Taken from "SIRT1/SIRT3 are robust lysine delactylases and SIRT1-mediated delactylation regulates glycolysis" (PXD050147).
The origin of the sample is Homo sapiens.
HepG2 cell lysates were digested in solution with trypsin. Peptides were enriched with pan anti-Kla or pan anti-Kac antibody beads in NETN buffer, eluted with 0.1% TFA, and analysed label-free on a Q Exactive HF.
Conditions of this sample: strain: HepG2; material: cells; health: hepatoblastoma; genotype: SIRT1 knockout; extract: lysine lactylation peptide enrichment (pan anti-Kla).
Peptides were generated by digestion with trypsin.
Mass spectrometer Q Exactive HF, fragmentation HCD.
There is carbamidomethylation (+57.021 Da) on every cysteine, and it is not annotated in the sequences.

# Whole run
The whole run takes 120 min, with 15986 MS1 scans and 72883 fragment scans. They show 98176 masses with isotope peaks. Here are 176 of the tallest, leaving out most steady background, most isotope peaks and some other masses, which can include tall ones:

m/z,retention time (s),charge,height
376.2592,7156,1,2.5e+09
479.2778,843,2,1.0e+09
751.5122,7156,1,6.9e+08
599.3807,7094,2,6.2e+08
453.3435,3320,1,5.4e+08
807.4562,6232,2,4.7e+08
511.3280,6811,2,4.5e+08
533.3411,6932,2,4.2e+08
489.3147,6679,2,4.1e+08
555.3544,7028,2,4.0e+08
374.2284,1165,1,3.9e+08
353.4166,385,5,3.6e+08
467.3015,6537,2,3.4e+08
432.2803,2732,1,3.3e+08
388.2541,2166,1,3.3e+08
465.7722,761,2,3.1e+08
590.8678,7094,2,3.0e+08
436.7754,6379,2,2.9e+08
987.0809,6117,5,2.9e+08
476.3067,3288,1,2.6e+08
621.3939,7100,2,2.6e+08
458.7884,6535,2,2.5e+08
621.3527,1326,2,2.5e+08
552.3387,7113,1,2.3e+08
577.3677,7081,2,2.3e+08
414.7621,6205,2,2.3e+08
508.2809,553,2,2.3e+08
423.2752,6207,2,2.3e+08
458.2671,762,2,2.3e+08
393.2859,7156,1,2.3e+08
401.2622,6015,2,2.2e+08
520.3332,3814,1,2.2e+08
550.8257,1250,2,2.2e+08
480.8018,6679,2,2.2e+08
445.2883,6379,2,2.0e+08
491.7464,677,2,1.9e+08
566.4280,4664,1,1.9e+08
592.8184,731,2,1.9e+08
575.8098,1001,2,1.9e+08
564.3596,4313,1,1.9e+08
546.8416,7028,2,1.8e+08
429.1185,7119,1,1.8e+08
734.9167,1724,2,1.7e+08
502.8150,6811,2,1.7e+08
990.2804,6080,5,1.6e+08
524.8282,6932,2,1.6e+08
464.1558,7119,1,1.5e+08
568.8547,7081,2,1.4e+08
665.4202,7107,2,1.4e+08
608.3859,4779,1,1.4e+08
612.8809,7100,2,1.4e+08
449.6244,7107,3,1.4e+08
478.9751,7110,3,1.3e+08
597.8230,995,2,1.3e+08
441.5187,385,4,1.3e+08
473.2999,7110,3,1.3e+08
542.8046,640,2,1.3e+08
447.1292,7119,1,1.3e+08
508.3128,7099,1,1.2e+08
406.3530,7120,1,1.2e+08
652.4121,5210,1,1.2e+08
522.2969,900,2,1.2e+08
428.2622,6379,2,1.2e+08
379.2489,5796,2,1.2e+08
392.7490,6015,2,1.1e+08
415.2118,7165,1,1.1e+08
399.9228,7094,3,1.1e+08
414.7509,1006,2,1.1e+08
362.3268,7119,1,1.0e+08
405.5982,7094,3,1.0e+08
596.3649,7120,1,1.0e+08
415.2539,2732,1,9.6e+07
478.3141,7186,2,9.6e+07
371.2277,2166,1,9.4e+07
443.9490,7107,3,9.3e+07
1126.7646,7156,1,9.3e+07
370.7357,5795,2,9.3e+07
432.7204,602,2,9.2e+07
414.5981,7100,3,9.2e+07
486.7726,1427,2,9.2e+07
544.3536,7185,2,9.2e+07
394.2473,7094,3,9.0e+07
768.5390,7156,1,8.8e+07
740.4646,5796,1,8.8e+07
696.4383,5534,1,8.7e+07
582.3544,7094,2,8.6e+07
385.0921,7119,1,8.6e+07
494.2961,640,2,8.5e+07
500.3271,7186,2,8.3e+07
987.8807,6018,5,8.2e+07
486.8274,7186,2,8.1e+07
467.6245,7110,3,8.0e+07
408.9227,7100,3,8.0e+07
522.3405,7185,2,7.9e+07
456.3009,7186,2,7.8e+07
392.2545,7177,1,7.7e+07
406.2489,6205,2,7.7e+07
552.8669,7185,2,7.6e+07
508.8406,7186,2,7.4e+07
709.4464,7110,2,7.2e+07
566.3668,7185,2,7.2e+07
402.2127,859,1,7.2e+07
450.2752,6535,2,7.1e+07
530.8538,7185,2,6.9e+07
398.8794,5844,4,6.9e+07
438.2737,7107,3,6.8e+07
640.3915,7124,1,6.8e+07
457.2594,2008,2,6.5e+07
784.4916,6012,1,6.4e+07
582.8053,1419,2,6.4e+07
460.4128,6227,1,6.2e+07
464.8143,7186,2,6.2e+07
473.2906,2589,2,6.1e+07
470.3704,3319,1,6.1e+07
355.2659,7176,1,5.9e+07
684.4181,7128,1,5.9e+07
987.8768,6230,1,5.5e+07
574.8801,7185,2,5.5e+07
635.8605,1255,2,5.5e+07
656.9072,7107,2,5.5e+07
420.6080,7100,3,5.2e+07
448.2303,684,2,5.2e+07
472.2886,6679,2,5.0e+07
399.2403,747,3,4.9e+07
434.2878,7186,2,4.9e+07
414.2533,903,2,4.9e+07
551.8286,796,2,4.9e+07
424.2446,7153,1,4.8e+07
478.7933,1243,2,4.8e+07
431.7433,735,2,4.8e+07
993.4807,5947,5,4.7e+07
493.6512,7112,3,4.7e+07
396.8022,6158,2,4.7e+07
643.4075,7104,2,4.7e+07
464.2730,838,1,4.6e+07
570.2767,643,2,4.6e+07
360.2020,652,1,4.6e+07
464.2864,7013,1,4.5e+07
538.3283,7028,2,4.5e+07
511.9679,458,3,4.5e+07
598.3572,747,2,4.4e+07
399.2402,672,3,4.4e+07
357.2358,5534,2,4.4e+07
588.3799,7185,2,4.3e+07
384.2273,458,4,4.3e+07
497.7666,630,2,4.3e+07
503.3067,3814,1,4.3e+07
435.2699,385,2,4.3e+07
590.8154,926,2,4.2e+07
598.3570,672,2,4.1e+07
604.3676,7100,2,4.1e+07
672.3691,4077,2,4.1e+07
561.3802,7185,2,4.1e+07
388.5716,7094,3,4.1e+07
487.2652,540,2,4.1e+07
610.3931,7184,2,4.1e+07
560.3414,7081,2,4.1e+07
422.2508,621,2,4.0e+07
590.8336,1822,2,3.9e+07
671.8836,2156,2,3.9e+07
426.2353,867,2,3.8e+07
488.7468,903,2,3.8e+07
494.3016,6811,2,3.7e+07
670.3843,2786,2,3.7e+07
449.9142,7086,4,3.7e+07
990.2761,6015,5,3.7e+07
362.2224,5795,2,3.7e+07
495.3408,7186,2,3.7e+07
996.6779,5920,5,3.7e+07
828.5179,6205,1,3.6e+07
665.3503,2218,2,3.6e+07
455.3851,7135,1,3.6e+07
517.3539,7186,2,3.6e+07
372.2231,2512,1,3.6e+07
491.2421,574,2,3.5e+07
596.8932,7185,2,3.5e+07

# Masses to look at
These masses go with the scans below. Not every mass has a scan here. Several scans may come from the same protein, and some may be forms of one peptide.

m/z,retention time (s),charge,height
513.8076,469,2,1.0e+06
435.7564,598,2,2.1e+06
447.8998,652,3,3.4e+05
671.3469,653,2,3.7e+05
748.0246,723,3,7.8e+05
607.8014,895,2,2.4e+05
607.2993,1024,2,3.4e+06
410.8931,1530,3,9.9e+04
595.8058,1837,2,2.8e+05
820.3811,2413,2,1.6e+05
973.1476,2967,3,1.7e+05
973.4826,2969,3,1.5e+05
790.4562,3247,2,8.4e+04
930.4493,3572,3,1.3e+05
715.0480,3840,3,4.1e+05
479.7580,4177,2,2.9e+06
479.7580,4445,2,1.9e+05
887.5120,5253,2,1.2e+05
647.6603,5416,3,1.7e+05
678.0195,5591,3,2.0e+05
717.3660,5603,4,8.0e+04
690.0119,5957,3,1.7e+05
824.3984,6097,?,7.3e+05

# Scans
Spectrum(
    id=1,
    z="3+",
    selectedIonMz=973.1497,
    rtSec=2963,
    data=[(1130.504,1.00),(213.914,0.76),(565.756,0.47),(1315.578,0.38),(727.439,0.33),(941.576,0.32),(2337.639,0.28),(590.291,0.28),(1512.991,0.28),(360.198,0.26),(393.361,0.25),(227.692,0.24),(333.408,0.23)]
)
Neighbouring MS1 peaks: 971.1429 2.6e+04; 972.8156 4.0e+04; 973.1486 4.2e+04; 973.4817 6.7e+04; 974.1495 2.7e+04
Annotated peaks:
360.20  y3
590.29  y5
1130.50  y10
565.76  y10++
1315.58  y12
727.44  b6
941.58  b8
Putative IDs: {"KK[Lactyl]EGVILTNESAASTGQPDNDVTEGQR with an M+1 precursor": 0.30, "K[Lactyl]KEGVILTNESAASTGQPDNDVTEGQR with an M+1 precursor": 0.10}
The site of the modification is ambiguous.
Protein: RNA cytosine C(5)-methyltransferase NSUN2 (NSUN2, Q08J23), if the peptide is right

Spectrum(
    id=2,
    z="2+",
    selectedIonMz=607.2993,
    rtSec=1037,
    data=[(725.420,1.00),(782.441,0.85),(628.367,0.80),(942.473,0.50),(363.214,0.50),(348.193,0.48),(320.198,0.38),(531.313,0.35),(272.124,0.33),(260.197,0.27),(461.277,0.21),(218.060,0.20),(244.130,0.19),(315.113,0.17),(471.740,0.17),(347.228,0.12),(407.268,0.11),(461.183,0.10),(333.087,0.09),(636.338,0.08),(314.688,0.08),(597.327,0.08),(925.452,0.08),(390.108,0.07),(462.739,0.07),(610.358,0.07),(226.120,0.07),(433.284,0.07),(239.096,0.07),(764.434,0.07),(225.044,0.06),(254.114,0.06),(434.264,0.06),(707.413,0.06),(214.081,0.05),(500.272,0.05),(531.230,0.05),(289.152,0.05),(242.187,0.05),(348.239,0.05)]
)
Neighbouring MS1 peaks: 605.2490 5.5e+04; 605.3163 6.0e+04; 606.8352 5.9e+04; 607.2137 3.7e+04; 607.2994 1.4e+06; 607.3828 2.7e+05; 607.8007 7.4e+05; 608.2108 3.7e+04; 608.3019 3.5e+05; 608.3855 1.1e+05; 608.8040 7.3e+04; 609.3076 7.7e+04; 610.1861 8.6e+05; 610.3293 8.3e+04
Annotated peaks:
347.23  y2
434.26  y3
531.31  y4
628.37  y5
314.69  y5++
725.42  y6
363.21  y6++
782.44  y7
942.47  y8
471.74  y8++
272.12  b3
610.36  y5-H2O
707.41  y6-H2O
764.43  y7-H2O
925.45  y8-NH3
462.74  y8-H2O++
254.11  b3-H2O
244.13  a3
218.06  internal CG
315.11  internal CGP
Putative IDs: {"DGVCGPPPSK[Lactyl]K": 0.70}
Protein: RNA cytosine C(5)-methyltransferase NSUN2 (NSUN2, Q08J23), if the peptide is right

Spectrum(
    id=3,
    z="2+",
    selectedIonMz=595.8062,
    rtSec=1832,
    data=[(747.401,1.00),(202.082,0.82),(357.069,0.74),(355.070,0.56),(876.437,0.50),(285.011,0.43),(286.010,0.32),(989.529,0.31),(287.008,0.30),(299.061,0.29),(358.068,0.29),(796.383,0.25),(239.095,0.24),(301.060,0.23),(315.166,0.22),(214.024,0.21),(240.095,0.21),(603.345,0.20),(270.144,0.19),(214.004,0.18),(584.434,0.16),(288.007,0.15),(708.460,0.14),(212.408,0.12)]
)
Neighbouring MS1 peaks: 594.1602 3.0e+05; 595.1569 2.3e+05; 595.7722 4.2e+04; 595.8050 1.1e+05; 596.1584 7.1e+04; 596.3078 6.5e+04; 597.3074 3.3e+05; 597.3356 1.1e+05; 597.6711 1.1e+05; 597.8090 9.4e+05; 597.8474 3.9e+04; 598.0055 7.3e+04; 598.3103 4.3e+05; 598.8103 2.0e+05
Annotated peaks:
603.35  y4
747.40  y6
876.44  y7
989.53  y8
202.08  b2
315.17  b3
Putative IDs: {"SNLEGSLK[Lactyl]DR": 0.40}
Protein: Chromodomain-helicase-DNA-binding protein 1 (CHD1, O14646), if the peptide is right

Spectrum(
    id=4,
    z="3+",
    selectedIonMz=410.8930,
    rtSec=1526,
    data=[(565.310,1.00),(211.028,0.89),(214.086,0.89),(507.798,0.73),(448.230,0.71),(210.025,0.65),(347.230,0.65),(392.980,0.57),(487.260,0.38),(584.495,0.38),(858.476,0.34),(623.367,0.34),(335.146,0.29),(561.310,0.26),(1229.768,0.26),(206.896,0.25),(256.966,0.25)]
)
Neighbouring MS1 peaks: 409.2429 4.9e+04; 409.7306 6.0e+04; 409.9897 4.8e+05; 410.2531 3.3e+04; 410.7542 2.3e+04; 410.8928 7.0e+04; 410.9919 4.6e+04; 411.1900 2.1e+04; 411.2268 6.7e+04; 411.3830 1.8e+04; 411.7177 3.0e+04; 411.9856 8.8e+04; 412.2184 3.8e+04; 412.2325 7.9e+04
Annotated peaks:
335.15  y2
448.23  y3
561.31  y4
858.48  y6
507.80  y7++
565.31  y8++
Putative IDs: {"TDRPK[Lactyl]ILCR": 0.85}
Protein: Transcription factor Gibbin (AHDC1, Q5TGY3)

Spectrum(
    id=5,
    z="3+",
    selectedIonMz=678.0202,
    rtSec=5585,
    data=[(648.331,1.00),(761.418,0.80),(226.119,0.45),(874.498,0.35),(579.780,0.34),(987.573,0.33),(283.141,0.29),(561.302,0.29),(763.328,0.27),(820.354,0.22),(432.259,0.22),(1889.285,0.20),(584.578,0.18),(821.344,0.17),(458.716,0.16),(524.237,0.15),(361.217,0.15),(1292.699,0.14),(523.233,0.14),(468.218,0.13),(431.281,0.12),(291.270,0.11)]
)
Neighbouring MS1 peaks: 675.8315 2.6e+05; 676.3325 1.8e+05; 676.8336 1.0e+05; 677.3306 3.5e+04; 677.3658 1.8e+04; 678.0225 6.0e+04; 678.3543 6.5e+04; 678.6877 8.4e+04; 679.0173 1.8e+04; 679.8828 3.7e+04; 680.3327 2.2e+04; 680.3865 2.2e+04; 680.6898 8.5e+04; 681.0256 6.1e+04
Annotated peaks:
361.22  y3
432.26  y4
561.30  y5
648.33  y6
761.42  y7
874.50  y8
987.57  y9
763.33  b6
820.35  b7
523.23  b9++
579.78  b10++
226.12  internal PQ
283.14  internal GPQ
Putative IDs: {"K[Lactyl]TM[Oxidation]QGEGPQLLLSEAVSR": 0.80}
Protein: Large proline-rich protein BAG6 (BAG6, P46379), if the peptide is right

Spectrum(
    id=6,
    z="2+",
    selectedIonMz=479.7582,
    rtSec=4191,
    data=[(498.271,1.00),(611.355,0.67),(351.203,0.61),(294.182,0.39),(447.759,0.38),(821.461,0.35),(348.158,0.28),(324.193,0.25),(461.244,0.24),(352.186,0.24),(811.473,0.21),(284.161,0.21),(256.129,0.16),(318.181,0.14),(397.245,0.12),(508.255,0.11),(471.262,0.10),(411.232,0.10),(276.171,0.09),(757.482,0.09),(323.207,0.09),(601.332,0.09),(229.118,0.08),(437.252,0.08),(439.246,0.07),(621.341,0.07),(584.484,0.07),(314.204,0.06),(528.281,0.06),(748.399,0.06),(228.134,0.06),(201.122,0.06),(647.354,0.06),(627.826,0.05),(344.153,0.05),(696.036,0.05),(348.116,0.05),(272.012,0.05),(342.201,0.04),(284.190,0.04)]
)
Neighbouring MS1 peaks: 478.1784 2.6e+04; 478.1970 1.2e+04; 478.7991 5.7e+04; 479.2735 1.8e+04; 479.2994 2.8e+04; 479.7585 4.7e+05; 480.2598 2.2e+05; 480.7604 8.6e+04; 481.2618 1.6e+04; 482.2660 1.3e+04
Annotated peaks:
294.18  y2
351.20  y3
498.27  y4
611.36  y5
811.47  y6
348.16  b2
461.24  b3
276.17  y2-H2O
284.16  b2-CH4SO
397.25  b3-CH4SO
601.33  b5-CH4SO
748.40  b6-CH4SO
447.76  p-CH4SO++
318.18  internal LFG
Putative IDs: {"M[Oxidation]K[Lactyl]LFGFK": 0.75}
Protein: RNA cytosine C(5)-methyltransferase NSUN2 (NSUN2, Q08J23), if the peptide is right

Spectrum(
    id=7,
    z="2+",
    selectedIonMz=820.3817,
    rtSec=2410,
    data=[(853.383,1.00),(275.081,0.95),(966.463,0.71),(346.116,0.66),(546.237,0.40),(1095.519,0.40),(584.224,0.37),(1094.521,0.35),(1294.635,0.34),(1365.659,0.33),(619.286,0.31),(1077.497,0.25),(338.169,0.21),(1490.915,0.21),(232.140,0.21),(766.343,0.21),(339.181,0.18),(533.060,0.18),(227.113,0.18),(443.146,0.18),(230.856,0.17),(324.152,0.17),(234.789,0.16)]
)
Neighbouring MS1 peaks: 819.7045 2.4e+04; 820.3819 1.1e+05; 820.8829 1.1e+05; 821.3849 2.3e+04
Annotated peaks:
232.14  y2
619.29  y6
766.34  y7
853.38  y8
966.46  y9
1094.52  y10
1294.64  y11
1365.66  y12
275.08  b2
346.12  b3
546.24  b4
1077.50  y10-NH3
1095.52  y10 isotope
Putative IDs: {"NCAK[Lactyl]QISFNGSEGR": 0.90}
Protein: Chromodomain-helicase-DNA-binding protein 1 (CHD1, O14646)

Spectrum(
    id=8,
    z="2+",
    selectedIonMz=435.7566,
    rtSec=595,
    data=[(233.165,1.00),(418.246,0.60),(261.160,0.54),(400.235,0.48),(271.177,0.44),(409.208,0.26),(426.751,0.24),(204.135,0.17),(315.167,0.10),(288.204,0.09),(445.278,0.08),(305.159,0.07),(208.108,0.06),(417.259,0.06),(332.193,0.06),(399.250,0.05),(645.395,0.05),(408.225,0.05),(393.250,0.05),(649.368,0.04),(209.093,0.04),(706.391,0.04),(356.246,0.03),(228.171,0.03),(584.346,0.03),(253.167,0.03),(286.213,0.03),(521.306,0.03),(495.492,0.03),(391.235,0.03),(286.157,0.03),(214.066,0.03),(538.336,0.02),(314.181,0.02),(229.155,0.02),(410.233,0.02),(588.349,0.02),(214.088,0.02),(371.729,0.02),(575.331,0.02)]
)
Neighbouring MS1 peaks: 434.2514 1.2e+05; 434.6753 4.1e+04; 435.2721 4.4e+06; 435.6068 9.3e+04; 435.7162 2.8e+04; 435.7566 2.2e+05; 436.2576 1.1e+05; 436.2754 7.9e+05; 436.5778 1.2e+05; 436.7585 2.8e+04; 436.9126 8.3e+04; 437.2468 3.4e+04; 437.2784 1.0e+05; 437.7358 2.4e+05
Annotated peaks:
204.14  y2
332.19  y3
445.28  y4
645.40  y5
371.73  y6++
314.18  y3-H2O
315.17  y3-NH3
208.11  b2-H2O
209.09  b2-NH3
408.23  b3-H2O
409.21  b3-NH3
521.31  b4-H2O
261.16  b4-H2O++
649.37  b5-H2O
706.39  b6-H2O
426.75  p-H2O++
Putative IDs: {"QPK[Lactyl]LQGK": 0.75}
Protein: RNA cytosine C(5)-methyltransferase NSUN2 (NSUN2, Q08J23), if the peptide is right

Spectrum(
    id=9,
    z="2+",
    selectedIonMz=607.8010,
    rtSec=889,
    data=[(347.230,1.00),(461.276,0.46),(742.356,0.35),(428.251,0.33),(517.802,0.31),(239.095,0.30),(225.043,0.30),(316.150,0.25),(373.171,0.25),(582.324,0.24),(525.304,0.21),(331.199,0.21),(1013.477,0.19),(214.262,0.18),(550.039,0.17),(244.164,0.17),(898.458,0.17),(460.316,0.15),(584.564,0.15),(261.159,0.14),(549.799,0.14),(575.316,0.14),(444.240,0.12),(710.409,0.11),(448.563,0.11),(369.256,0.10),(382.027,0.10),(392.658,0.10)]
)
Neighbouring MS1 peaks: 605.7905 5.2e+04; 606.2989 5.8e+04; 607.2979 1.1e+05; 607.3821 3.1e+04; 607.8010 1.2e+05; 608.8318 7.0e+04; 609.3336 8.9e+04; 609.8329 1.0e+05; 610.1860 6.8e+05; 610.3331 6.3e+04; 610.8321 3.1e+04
Annotated peaks:
331.20  y3
428.25  y4
525.30  y5
582.32  y6
742.36  y7
1013.48  y10
316.15  b2
373.17  b3
Putative IDs: {"K[Lactyl]DGVCGPPPSK with an M+1 precursor": 0.90}
Protein: RNA cytosine C(5)-methyltransferase NSUN2 (NSUN2, Q08J23)

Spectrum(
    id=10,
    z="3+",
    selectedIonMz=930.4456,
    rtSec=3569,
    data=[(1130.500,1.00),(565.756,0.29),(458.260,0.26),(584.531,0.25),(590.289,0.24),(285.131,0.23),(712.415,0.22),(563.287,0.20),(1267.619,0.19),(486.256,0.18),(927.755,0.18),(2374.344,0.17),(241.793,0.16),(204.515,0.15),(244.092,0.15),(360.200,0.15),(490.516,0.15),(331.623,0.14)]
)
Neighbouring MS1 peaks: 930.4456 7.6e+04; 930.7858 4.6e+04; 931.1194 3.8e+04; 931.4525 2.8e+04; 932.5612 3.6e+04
Annotated peaks:
360.20  y3
590.29  y5
1130.50  y10
565.76  y10++
486.26  b4
712.42  b6
563.29  b10-H2O++
458.26  a4
244.09  internal NE
Putative IDs: {"K[Lactyl]EGVILTNESAASTGQPDNDVTEGQR with an M+1 precursor": 0.20, "K[Lactyl]EGVILTN[Deamidated]ESAASTGQPDNDVTEGQR": 0.15}
A deamidated peptide is hard to tell from a heavier isotope of the unmodified one.
Protein: RNA cytosine C(5)-methyltransferase NSUN2 (NSUN2, Q08J23), if the peptide is right

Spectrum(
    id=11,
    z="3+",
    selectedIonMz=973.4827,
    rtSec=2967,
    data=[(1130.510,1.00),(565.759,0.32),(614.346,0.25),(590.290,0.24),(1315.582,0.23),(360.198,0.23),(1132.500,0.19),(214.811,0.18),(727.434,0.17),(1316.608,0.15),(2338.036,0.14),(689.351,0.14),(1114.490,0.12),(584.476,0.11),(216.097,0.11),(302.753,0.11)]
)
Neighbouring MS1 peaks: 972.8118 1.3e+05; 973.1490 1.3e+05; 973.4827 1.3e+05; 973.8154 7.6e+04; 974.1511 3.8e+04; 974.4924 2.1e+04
Annotated peaks:
360.20  y3
590.29  y5
689.35  y6
1130.51  y10
565.76  y10++
1315.58  y12
614.35  b5
727.43  b6
216.10  internal TN
Putative IDs: {"KK[Lactyl]EGVILTNESAASTGQPDNDVTEGQR with an M+2 precursor": 0.35}
Protein: RNA cytosine C(5)-methyltransferase NSUN2 (NSUN2, Q08J23), if the peptide is right

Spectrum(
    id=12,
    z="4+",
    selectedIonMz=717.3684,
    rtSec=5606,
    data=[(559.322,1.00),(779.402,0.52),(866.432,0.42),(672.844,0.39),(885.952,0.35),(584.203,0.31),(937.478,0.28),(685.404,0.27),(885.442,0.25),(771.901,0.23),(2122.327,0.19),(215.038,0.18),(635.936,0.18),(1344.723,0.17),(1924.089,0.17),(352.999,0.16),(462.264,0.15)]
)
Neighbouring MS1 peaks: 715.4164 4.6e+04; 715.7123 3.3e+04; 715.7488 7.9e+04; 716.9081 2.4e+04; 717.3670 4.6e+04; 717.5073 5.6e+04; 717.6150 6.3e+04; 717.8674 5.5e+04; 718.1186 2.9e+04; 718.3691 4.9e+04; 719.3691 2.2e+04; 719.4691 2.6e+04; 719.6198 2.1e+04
Annotated peaks:
462.26  y3
559.32  y4
779.40  y6
866.43  y7
937.48  y8
672.84  b12++
771.90  b14++
885.44  b17-H2O++
885.95  b17-NH3++
Putative IDs: {"KVDLFEASHLGFPTSASAAASGYPSK[Lactyl]R": 0.40}
Protein: Transcription factor Gibbin (AHDC1, Q5TGY3), if the peptide is right

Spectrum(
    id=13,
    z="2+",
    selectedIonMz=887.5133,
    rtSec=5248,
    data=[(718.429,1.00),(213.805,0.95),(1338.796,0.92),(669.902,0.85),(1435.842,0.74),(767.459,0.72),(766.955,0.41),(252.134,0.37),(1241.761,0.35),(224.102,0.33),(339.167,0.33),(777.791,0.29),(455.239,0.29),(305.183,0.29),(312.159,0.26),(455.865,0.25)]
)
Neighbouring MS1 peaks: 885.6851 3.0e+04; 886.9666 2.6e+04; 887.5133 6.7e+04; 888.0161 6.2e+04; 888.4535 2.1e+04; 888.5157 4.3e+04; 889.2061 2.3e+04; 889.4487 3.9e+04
Annotated peaks:
305.18  y3
1338.80  y13
669.90  y13++
1435.84  y14
718.43  y14++
766.96  y15++
339.17  b4
224.10  b3-H2O
252.13  internal PGP
767.46  y15++ isotope
Putative IDs: {"SPGPPPPVGVK[Lactyl]TVALSAK": 0.30, "SPGPPPPVGVKTVALSAK[Lactyl]": 0.05}
The site of the modification is ambiguous.
Protein: Probable E3 ubiquitin-protein ligase IRF2BPL (IRF2BPL, Q9H1B7), if the peptide is right

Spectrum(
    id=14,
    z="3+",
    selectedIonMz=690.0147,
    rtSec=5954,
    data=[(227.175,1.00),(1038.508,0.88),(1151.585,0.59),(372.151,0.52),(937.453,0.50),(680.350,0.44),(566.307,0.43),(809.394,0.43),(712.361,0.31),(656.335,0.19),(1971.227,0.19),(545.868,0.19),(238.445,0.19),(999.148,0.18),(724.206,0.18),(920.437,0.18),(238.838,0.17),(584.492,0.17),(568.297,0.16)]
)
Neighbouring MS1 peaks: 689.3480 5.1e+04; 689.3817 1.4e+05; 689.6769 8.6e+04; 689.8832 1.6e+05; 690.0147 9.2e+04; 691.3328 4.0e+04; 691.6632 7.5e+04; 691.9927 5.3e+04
Annotated peaks:
566.31  y4
680.35  y5
809.39  y6
937.45  y7
1038.51  y8
1151.59  y9
227.18  internal IL
372.15  internal QEN
Putative IDs: {"M[Oxidation]EDVK[Lactyl]ILLTQENPFFR": 0.40}
Protein: RNA cytosine C(5)-methyltransferase NSUN2 (NSUN2, Q08J23), if the peptide is right

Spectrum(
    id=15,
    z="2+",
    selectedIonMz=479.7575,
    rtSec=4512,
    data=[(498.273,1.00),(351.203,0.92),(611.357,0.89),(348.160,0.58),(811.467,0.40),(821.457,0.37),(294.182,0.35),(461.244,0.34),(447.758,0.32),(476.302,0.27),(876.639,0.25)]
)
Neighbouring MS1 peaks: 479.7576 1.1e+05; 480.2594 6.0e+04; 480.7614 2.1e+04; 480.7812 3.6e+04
Annotated peaks:
294.18  y2
351.20  y3
498.27  y4
611.36  y5
811.47  y6
348.16  b2
461.24  b3
447.76  p-CH4SO++
Putative IDs: {"M[Oxidation]K[Lactyl]LFGFK": 0.75}
Protein: RNA cytosine C(5)-methyltransferase NSUN2 (NSUN2, Q08J23), if the peptide is right

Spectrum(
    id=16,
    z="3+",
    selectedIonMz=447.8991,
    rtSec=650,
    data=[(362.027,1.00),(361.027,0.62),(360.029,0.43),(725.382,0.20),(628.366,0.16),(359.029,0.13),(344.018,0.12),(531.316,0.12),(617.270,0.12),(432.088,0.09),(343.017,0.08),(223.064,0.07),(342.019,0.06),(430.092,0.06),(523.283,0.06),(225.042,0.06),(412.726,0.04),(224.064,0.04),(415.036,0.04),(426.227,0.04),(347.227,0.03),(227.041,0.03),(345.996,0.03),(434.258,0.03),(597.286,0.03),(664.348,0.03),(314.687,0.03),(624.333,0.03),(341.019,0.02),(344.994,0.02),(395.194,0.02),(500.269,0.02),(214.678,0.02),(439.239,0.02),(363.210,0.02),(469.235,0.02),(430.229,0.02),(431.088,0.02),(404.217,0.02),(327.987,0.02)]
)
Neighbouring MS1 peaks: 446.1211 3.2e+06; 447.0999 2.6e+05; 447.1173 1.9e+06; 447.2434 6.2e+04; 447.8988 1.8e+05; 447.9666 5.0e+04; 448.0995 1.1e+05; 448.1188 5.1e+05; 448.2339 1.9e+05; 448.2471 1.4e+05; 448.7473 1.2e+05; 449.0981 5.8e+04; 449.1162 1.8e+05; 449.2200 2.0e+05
Annotated peaks:
347.23  y2
434.26  y3
531.32  y4
628.37  y5
314.69  y5++
363.21  y6++
617.27  b6
Putative IDs: {"KDGVCGPPPSKK[Lactyl]": 0.20, "KDGVCGPPPSK[Lactyl]K": 0.20}
The site of the modification is ambiguous.
Protein: RNA cytosine C(5)-methyltransferase NSUN2 (NSUN2, Q08J23), if the peptide is right

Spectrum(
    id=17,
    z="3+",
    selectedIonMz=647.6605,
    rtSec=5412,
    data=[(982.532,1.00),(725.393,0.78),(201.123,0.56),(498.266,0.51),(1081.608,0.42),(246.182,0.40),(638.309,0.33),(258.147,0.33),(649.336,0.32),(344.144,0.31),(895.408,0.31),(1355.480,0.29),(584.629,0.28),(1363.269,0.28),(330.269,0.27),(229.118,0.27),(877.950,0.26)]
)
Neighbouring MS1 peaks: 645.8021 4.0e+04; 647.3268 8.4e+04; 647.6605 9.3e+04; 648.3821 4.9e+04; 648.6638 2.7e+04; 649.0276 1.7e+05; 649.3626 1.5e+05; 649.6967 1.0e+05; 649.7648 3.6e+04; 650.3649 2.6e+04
Annotated peaks:
246.18  y2
498.27  y4
725.39  y7
982.53  y9
1081.61  y10
649.34  y12++
258.15  a3
201.12  internal VE-CO
229.12  internal VE
344.14  internal VED
Putative IDs: {"DAVEDLESVGK[Lactyl]GAVHDVK with an M+1 precursor": 0.40}
Protein: Dermcidin (DCD, P81605), a common contaminant, if the peptide is right

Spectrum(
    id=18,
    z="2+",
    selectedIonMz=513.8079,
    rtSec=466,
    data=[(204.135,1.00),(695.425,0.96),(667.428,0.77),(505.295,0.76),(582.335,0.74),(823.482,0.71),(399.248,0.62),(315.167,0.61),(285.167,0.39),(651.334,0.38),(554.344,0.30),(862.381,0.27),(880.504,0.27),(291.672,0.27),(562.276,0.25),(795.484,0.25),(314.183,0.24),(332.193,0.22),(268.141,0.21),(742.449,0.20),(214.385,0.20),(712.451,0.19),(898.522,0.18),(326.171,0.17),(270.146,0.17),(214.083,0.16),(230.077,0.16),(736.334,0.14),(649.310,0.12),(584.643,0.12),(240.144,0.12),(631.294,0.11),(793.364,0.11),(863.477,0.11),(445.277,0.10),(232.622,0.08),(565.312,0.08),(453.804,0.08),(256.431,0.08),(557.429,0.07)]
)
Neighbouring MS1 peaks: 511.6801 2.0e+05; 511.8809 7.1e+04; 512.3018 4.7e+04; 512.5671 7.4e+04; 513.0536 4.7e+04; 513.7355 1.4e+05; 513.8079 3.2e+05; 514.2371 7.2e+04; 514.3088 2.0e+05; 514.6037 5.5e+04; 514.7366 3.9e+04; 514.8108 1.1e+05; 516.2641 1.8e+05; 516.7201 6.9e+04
Annotated peaks:
204.14  y2
332.19  y3
445.28  y4
742.45  y6
285.17  b2
582.34  b4
291.67  b4++
695.43  b5
823.48  b6
880.50  b7
314.18  y3-H2O
315.17  y3-NH3
268.14  b2-NH3
565.31  b4-NH3
863.48  b7-NH3
554.34  a4
667.43  a5
795.48  a6
505.30  p-NH3++
Putative IDs: {"RQPK[Lactyl]LQGK": 0.75}
Protein: RNA cytosine C(5)-methyltransferase NSUN2 (NSUN2, Q08J23), if the peptide is right

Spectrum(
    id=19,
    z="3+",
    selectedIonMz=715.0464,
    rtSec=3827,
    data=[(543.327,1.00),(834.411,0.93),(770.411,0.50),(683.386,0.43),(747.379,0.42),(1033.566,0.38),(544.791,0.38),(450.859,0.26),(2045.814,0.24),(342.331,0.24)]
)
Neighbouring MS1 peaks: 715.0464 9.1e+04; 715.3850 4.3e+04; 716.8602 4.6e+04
Annotated peaks:
543.33  y4
747.38  y6
834.41  y7
1033.57  b10
683.39  y6-CH4SO
770.41  y7-CH4SO
Putative IDs: {"VKPQPPLSDAYLSGM[Oxidation]PAK[Lactyl]R": 0.40}
Protein: Large proline-rich protein BAG6 (BAG6, P46379), if the peptide is right

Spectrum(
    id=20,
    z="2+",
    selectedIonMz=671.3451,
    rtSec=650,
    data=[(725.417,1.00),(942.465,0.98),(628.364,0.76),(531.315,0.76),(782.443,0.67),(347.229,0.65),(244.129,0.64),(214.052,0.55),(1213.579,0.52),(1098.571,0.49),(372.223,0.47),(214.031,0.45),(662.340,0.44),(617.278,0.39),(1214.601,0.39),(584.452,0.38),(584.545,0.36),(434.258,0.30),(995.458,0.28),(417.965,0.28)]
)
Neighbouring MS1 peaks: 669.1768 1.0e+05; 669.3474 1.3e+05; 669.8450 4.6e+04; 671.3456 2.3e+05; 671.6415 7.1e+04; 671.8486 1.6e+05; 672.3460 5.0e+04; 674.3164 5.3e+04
Annotated peaks:
347.23  y2
434.26  y3
531.32  y4
628.36  y5
725.42  y6
782.44  y7
942.47  y8
1098.57  y10
1213.58  y11
244.13  b2
617.28  b6
995.46  b10
662.34  p-H2O++
Putative IDs: {"KDGVCGPPPSK[Lactyl]K": 0.75}
Protein: RNA cytosine C(5)-methyltransferase NSUN2 (NSUN2, Q08J23), if the peptide is right

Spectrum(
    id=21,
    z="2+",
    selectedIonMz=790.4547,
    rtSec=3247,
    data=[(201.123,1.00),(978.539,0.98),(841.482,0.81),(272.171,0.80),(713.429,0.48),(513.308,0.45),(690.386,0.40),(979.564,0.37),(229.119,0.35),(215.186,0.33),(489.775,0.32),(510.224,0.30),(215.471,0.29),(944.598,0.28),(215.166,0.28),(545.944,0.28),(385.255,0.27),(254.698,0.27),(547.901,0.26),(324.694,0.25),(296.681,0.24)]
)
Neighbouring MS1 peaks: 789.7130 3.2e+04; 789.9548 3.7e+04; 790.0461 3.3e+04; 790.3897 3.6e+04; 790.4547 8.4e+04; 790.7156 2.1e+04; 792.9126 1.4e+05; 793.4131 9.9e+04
Annotated peaks:
272.17  y2
385.26  y3
513.31  y4
713.43  y6
841.48  y7
978.54  y8
489.78  y8++
201.12  b2
Putative IDs: {"VTLSK[Lactyl]HQTVQLPR with an M+1 precursor": 0.90}
Protein: Polypyrimidine tract-binding protein 2 (PTBP2, Q9UKA9)

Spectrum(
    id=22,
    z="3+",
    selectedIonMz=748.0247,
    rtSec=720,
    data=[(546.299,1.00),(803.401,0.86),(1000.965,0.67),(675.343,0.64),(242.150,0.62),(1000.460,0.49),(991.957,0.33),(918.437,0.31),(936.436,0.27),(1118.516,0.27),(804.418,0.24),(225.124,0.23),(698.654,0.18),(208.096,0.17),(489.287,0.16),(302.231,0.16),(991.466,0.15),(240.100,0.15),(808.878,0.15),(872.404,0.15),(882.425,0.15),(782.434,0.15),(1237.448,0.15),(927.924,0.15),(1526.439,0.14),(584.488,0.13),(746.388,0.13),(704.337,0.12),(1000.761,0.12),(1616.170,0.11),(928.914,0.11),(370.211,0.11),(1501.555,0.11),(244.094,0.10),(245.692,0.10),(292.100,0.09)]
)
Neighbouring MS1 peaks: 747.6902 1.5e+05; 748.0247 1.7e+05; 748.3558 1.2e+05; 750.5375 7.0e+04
Annotated peaks:
489.29  y4
546.30  y5
675.34  y6
746.39  y7
803.40  y8
918.44  y9
1118.52  y11
872.40  y16++
936.44  y17++
1000.46  y18++
242.15  b2
370.21  b3
782.43  b6
927.92  y17-NH3++
991.47  y18-H2O++
991.96  y18-NH3++
225.12  b2-NH3
244.09  internal DGA
1000.97  y18++ isotope
Putative IDs: {"LQQQQRPEDAEDGAEGGGK[Lactyl]R with an M+1 precursor": 0.90}
Protein: RNA cytosine C(5)-methyltransferase NSUN2 (NSUN2, Q08J23)

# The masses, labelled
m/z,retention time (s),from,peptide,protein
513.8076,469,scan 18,RQPK[Lactyl]LQGK (uncertain),"NSUN2, if the peptide is right"
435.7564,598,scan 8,QPK[Lactyl]LQGK (uncertain),"NSUN2, if the peptide is right"
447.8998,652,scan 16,KDGVCGPPPSKK[Lactyl] (only a guess),"NSUN2, if the peptide is right"
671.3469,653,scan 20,KDGVCGPPPSK[Lactyl]K (uncertain),"NSUN2, if the peptide is right"
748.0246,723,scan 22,LQQQQRPEDAEDGAEGGGK[Lactyl]R with an M+1 precursor,NSUN2
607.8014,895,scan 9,K[Lactyl]DGVCGPPPSK with an M+1 precursor,NSUN2
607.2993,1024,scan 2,DGVCGPPPSK[Lactyl]K (uncertain),"NSUN2, if the peptide is right"
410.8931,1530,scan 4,TDRPK[Lactyl]ILCR,AHDC1
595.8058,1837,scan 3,SNLEGSLK[Lactyl]DR (only a guess),"CHD1, if the peptide is right"
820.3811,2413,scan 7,NCAK[Lactyl]QISFNGSEGR,CHD1
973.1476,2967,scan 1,KK[Lactyl]EGVILTNESAASTGQPDNDVTEGQR with an M+1 precursor (only a guess),"NSUN2, if the peptide is right"
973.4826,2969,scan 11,KK[Lactyl]EGVILTNESAASTGQPDNDVTEGQR with an M+2 precursor (only a guess),"NSUN2, if the peptide is right"
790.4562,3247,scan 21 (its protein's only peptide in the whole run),VTLSK[Lactyl]HQTVQLPR with an M+1 precursor,PTBP2 (rests on one peptide)
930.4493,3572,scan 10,K[Lactyl]EGVILTNESAASTGQPDNDVTEGQR with an M+1 precursor (only a guess),"NSUN2, if the peptide is right"
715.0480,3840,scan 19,VKPQPPLSDAYLSGM[Oxidation]PAK[Lactyl]R (only a guess),"BAG6, if the peptide is right"
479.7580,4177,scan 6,M[Oxidation]K[Lactyl]LFGFK (uncertain),"NSUN2, if the peptide is right"
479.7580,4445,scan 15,M[Oxidation]K[Lactyl]LFGFK (uncertain),"NSUN2, if the peptide is right"
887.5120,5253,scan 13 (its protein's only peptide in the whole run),SPGPPPPVGVK[Lactyl]TVALSAK (only a guess),"IRF2BPL, if the peptide is right (rests on one peptide)"
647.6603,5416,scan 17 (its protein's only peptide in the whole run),DAVEDLESVGK[Lactyl]GAVHDVK with an M+1 precursor (only a guess),"DCD, a contaminant, if the peptide is right (rests on one peptide)"
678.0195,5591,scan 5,K[Lactyl]TM[Oxidation]QGEGPQLLLSEAVSR (uncertain),"BAG6, if the peptide is right"
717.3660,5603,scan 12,KVDLFEASHLGFPTSASAAASGYPSK[Lactyl]R (only a guess),"AHDC1, if the peptide is right"
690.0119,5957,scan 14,M[Oxidation]EDVK[Lactyl]ILLTQENPFFR (only a guess),"NSUN2, if the peptide is right"
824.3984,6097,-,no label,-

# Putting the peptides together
- Scans 9 and 22: 2 peptides of RNA cytosine C(5)-methyltransferase NSUN2 (NSUN2, Q08J23). These scans cover residues 10-29 and 498-508 of its 767 residues. Scans 1, 2, 6, 8, 10, 11, 14, 15, 16, 18 and 20 may belong here too.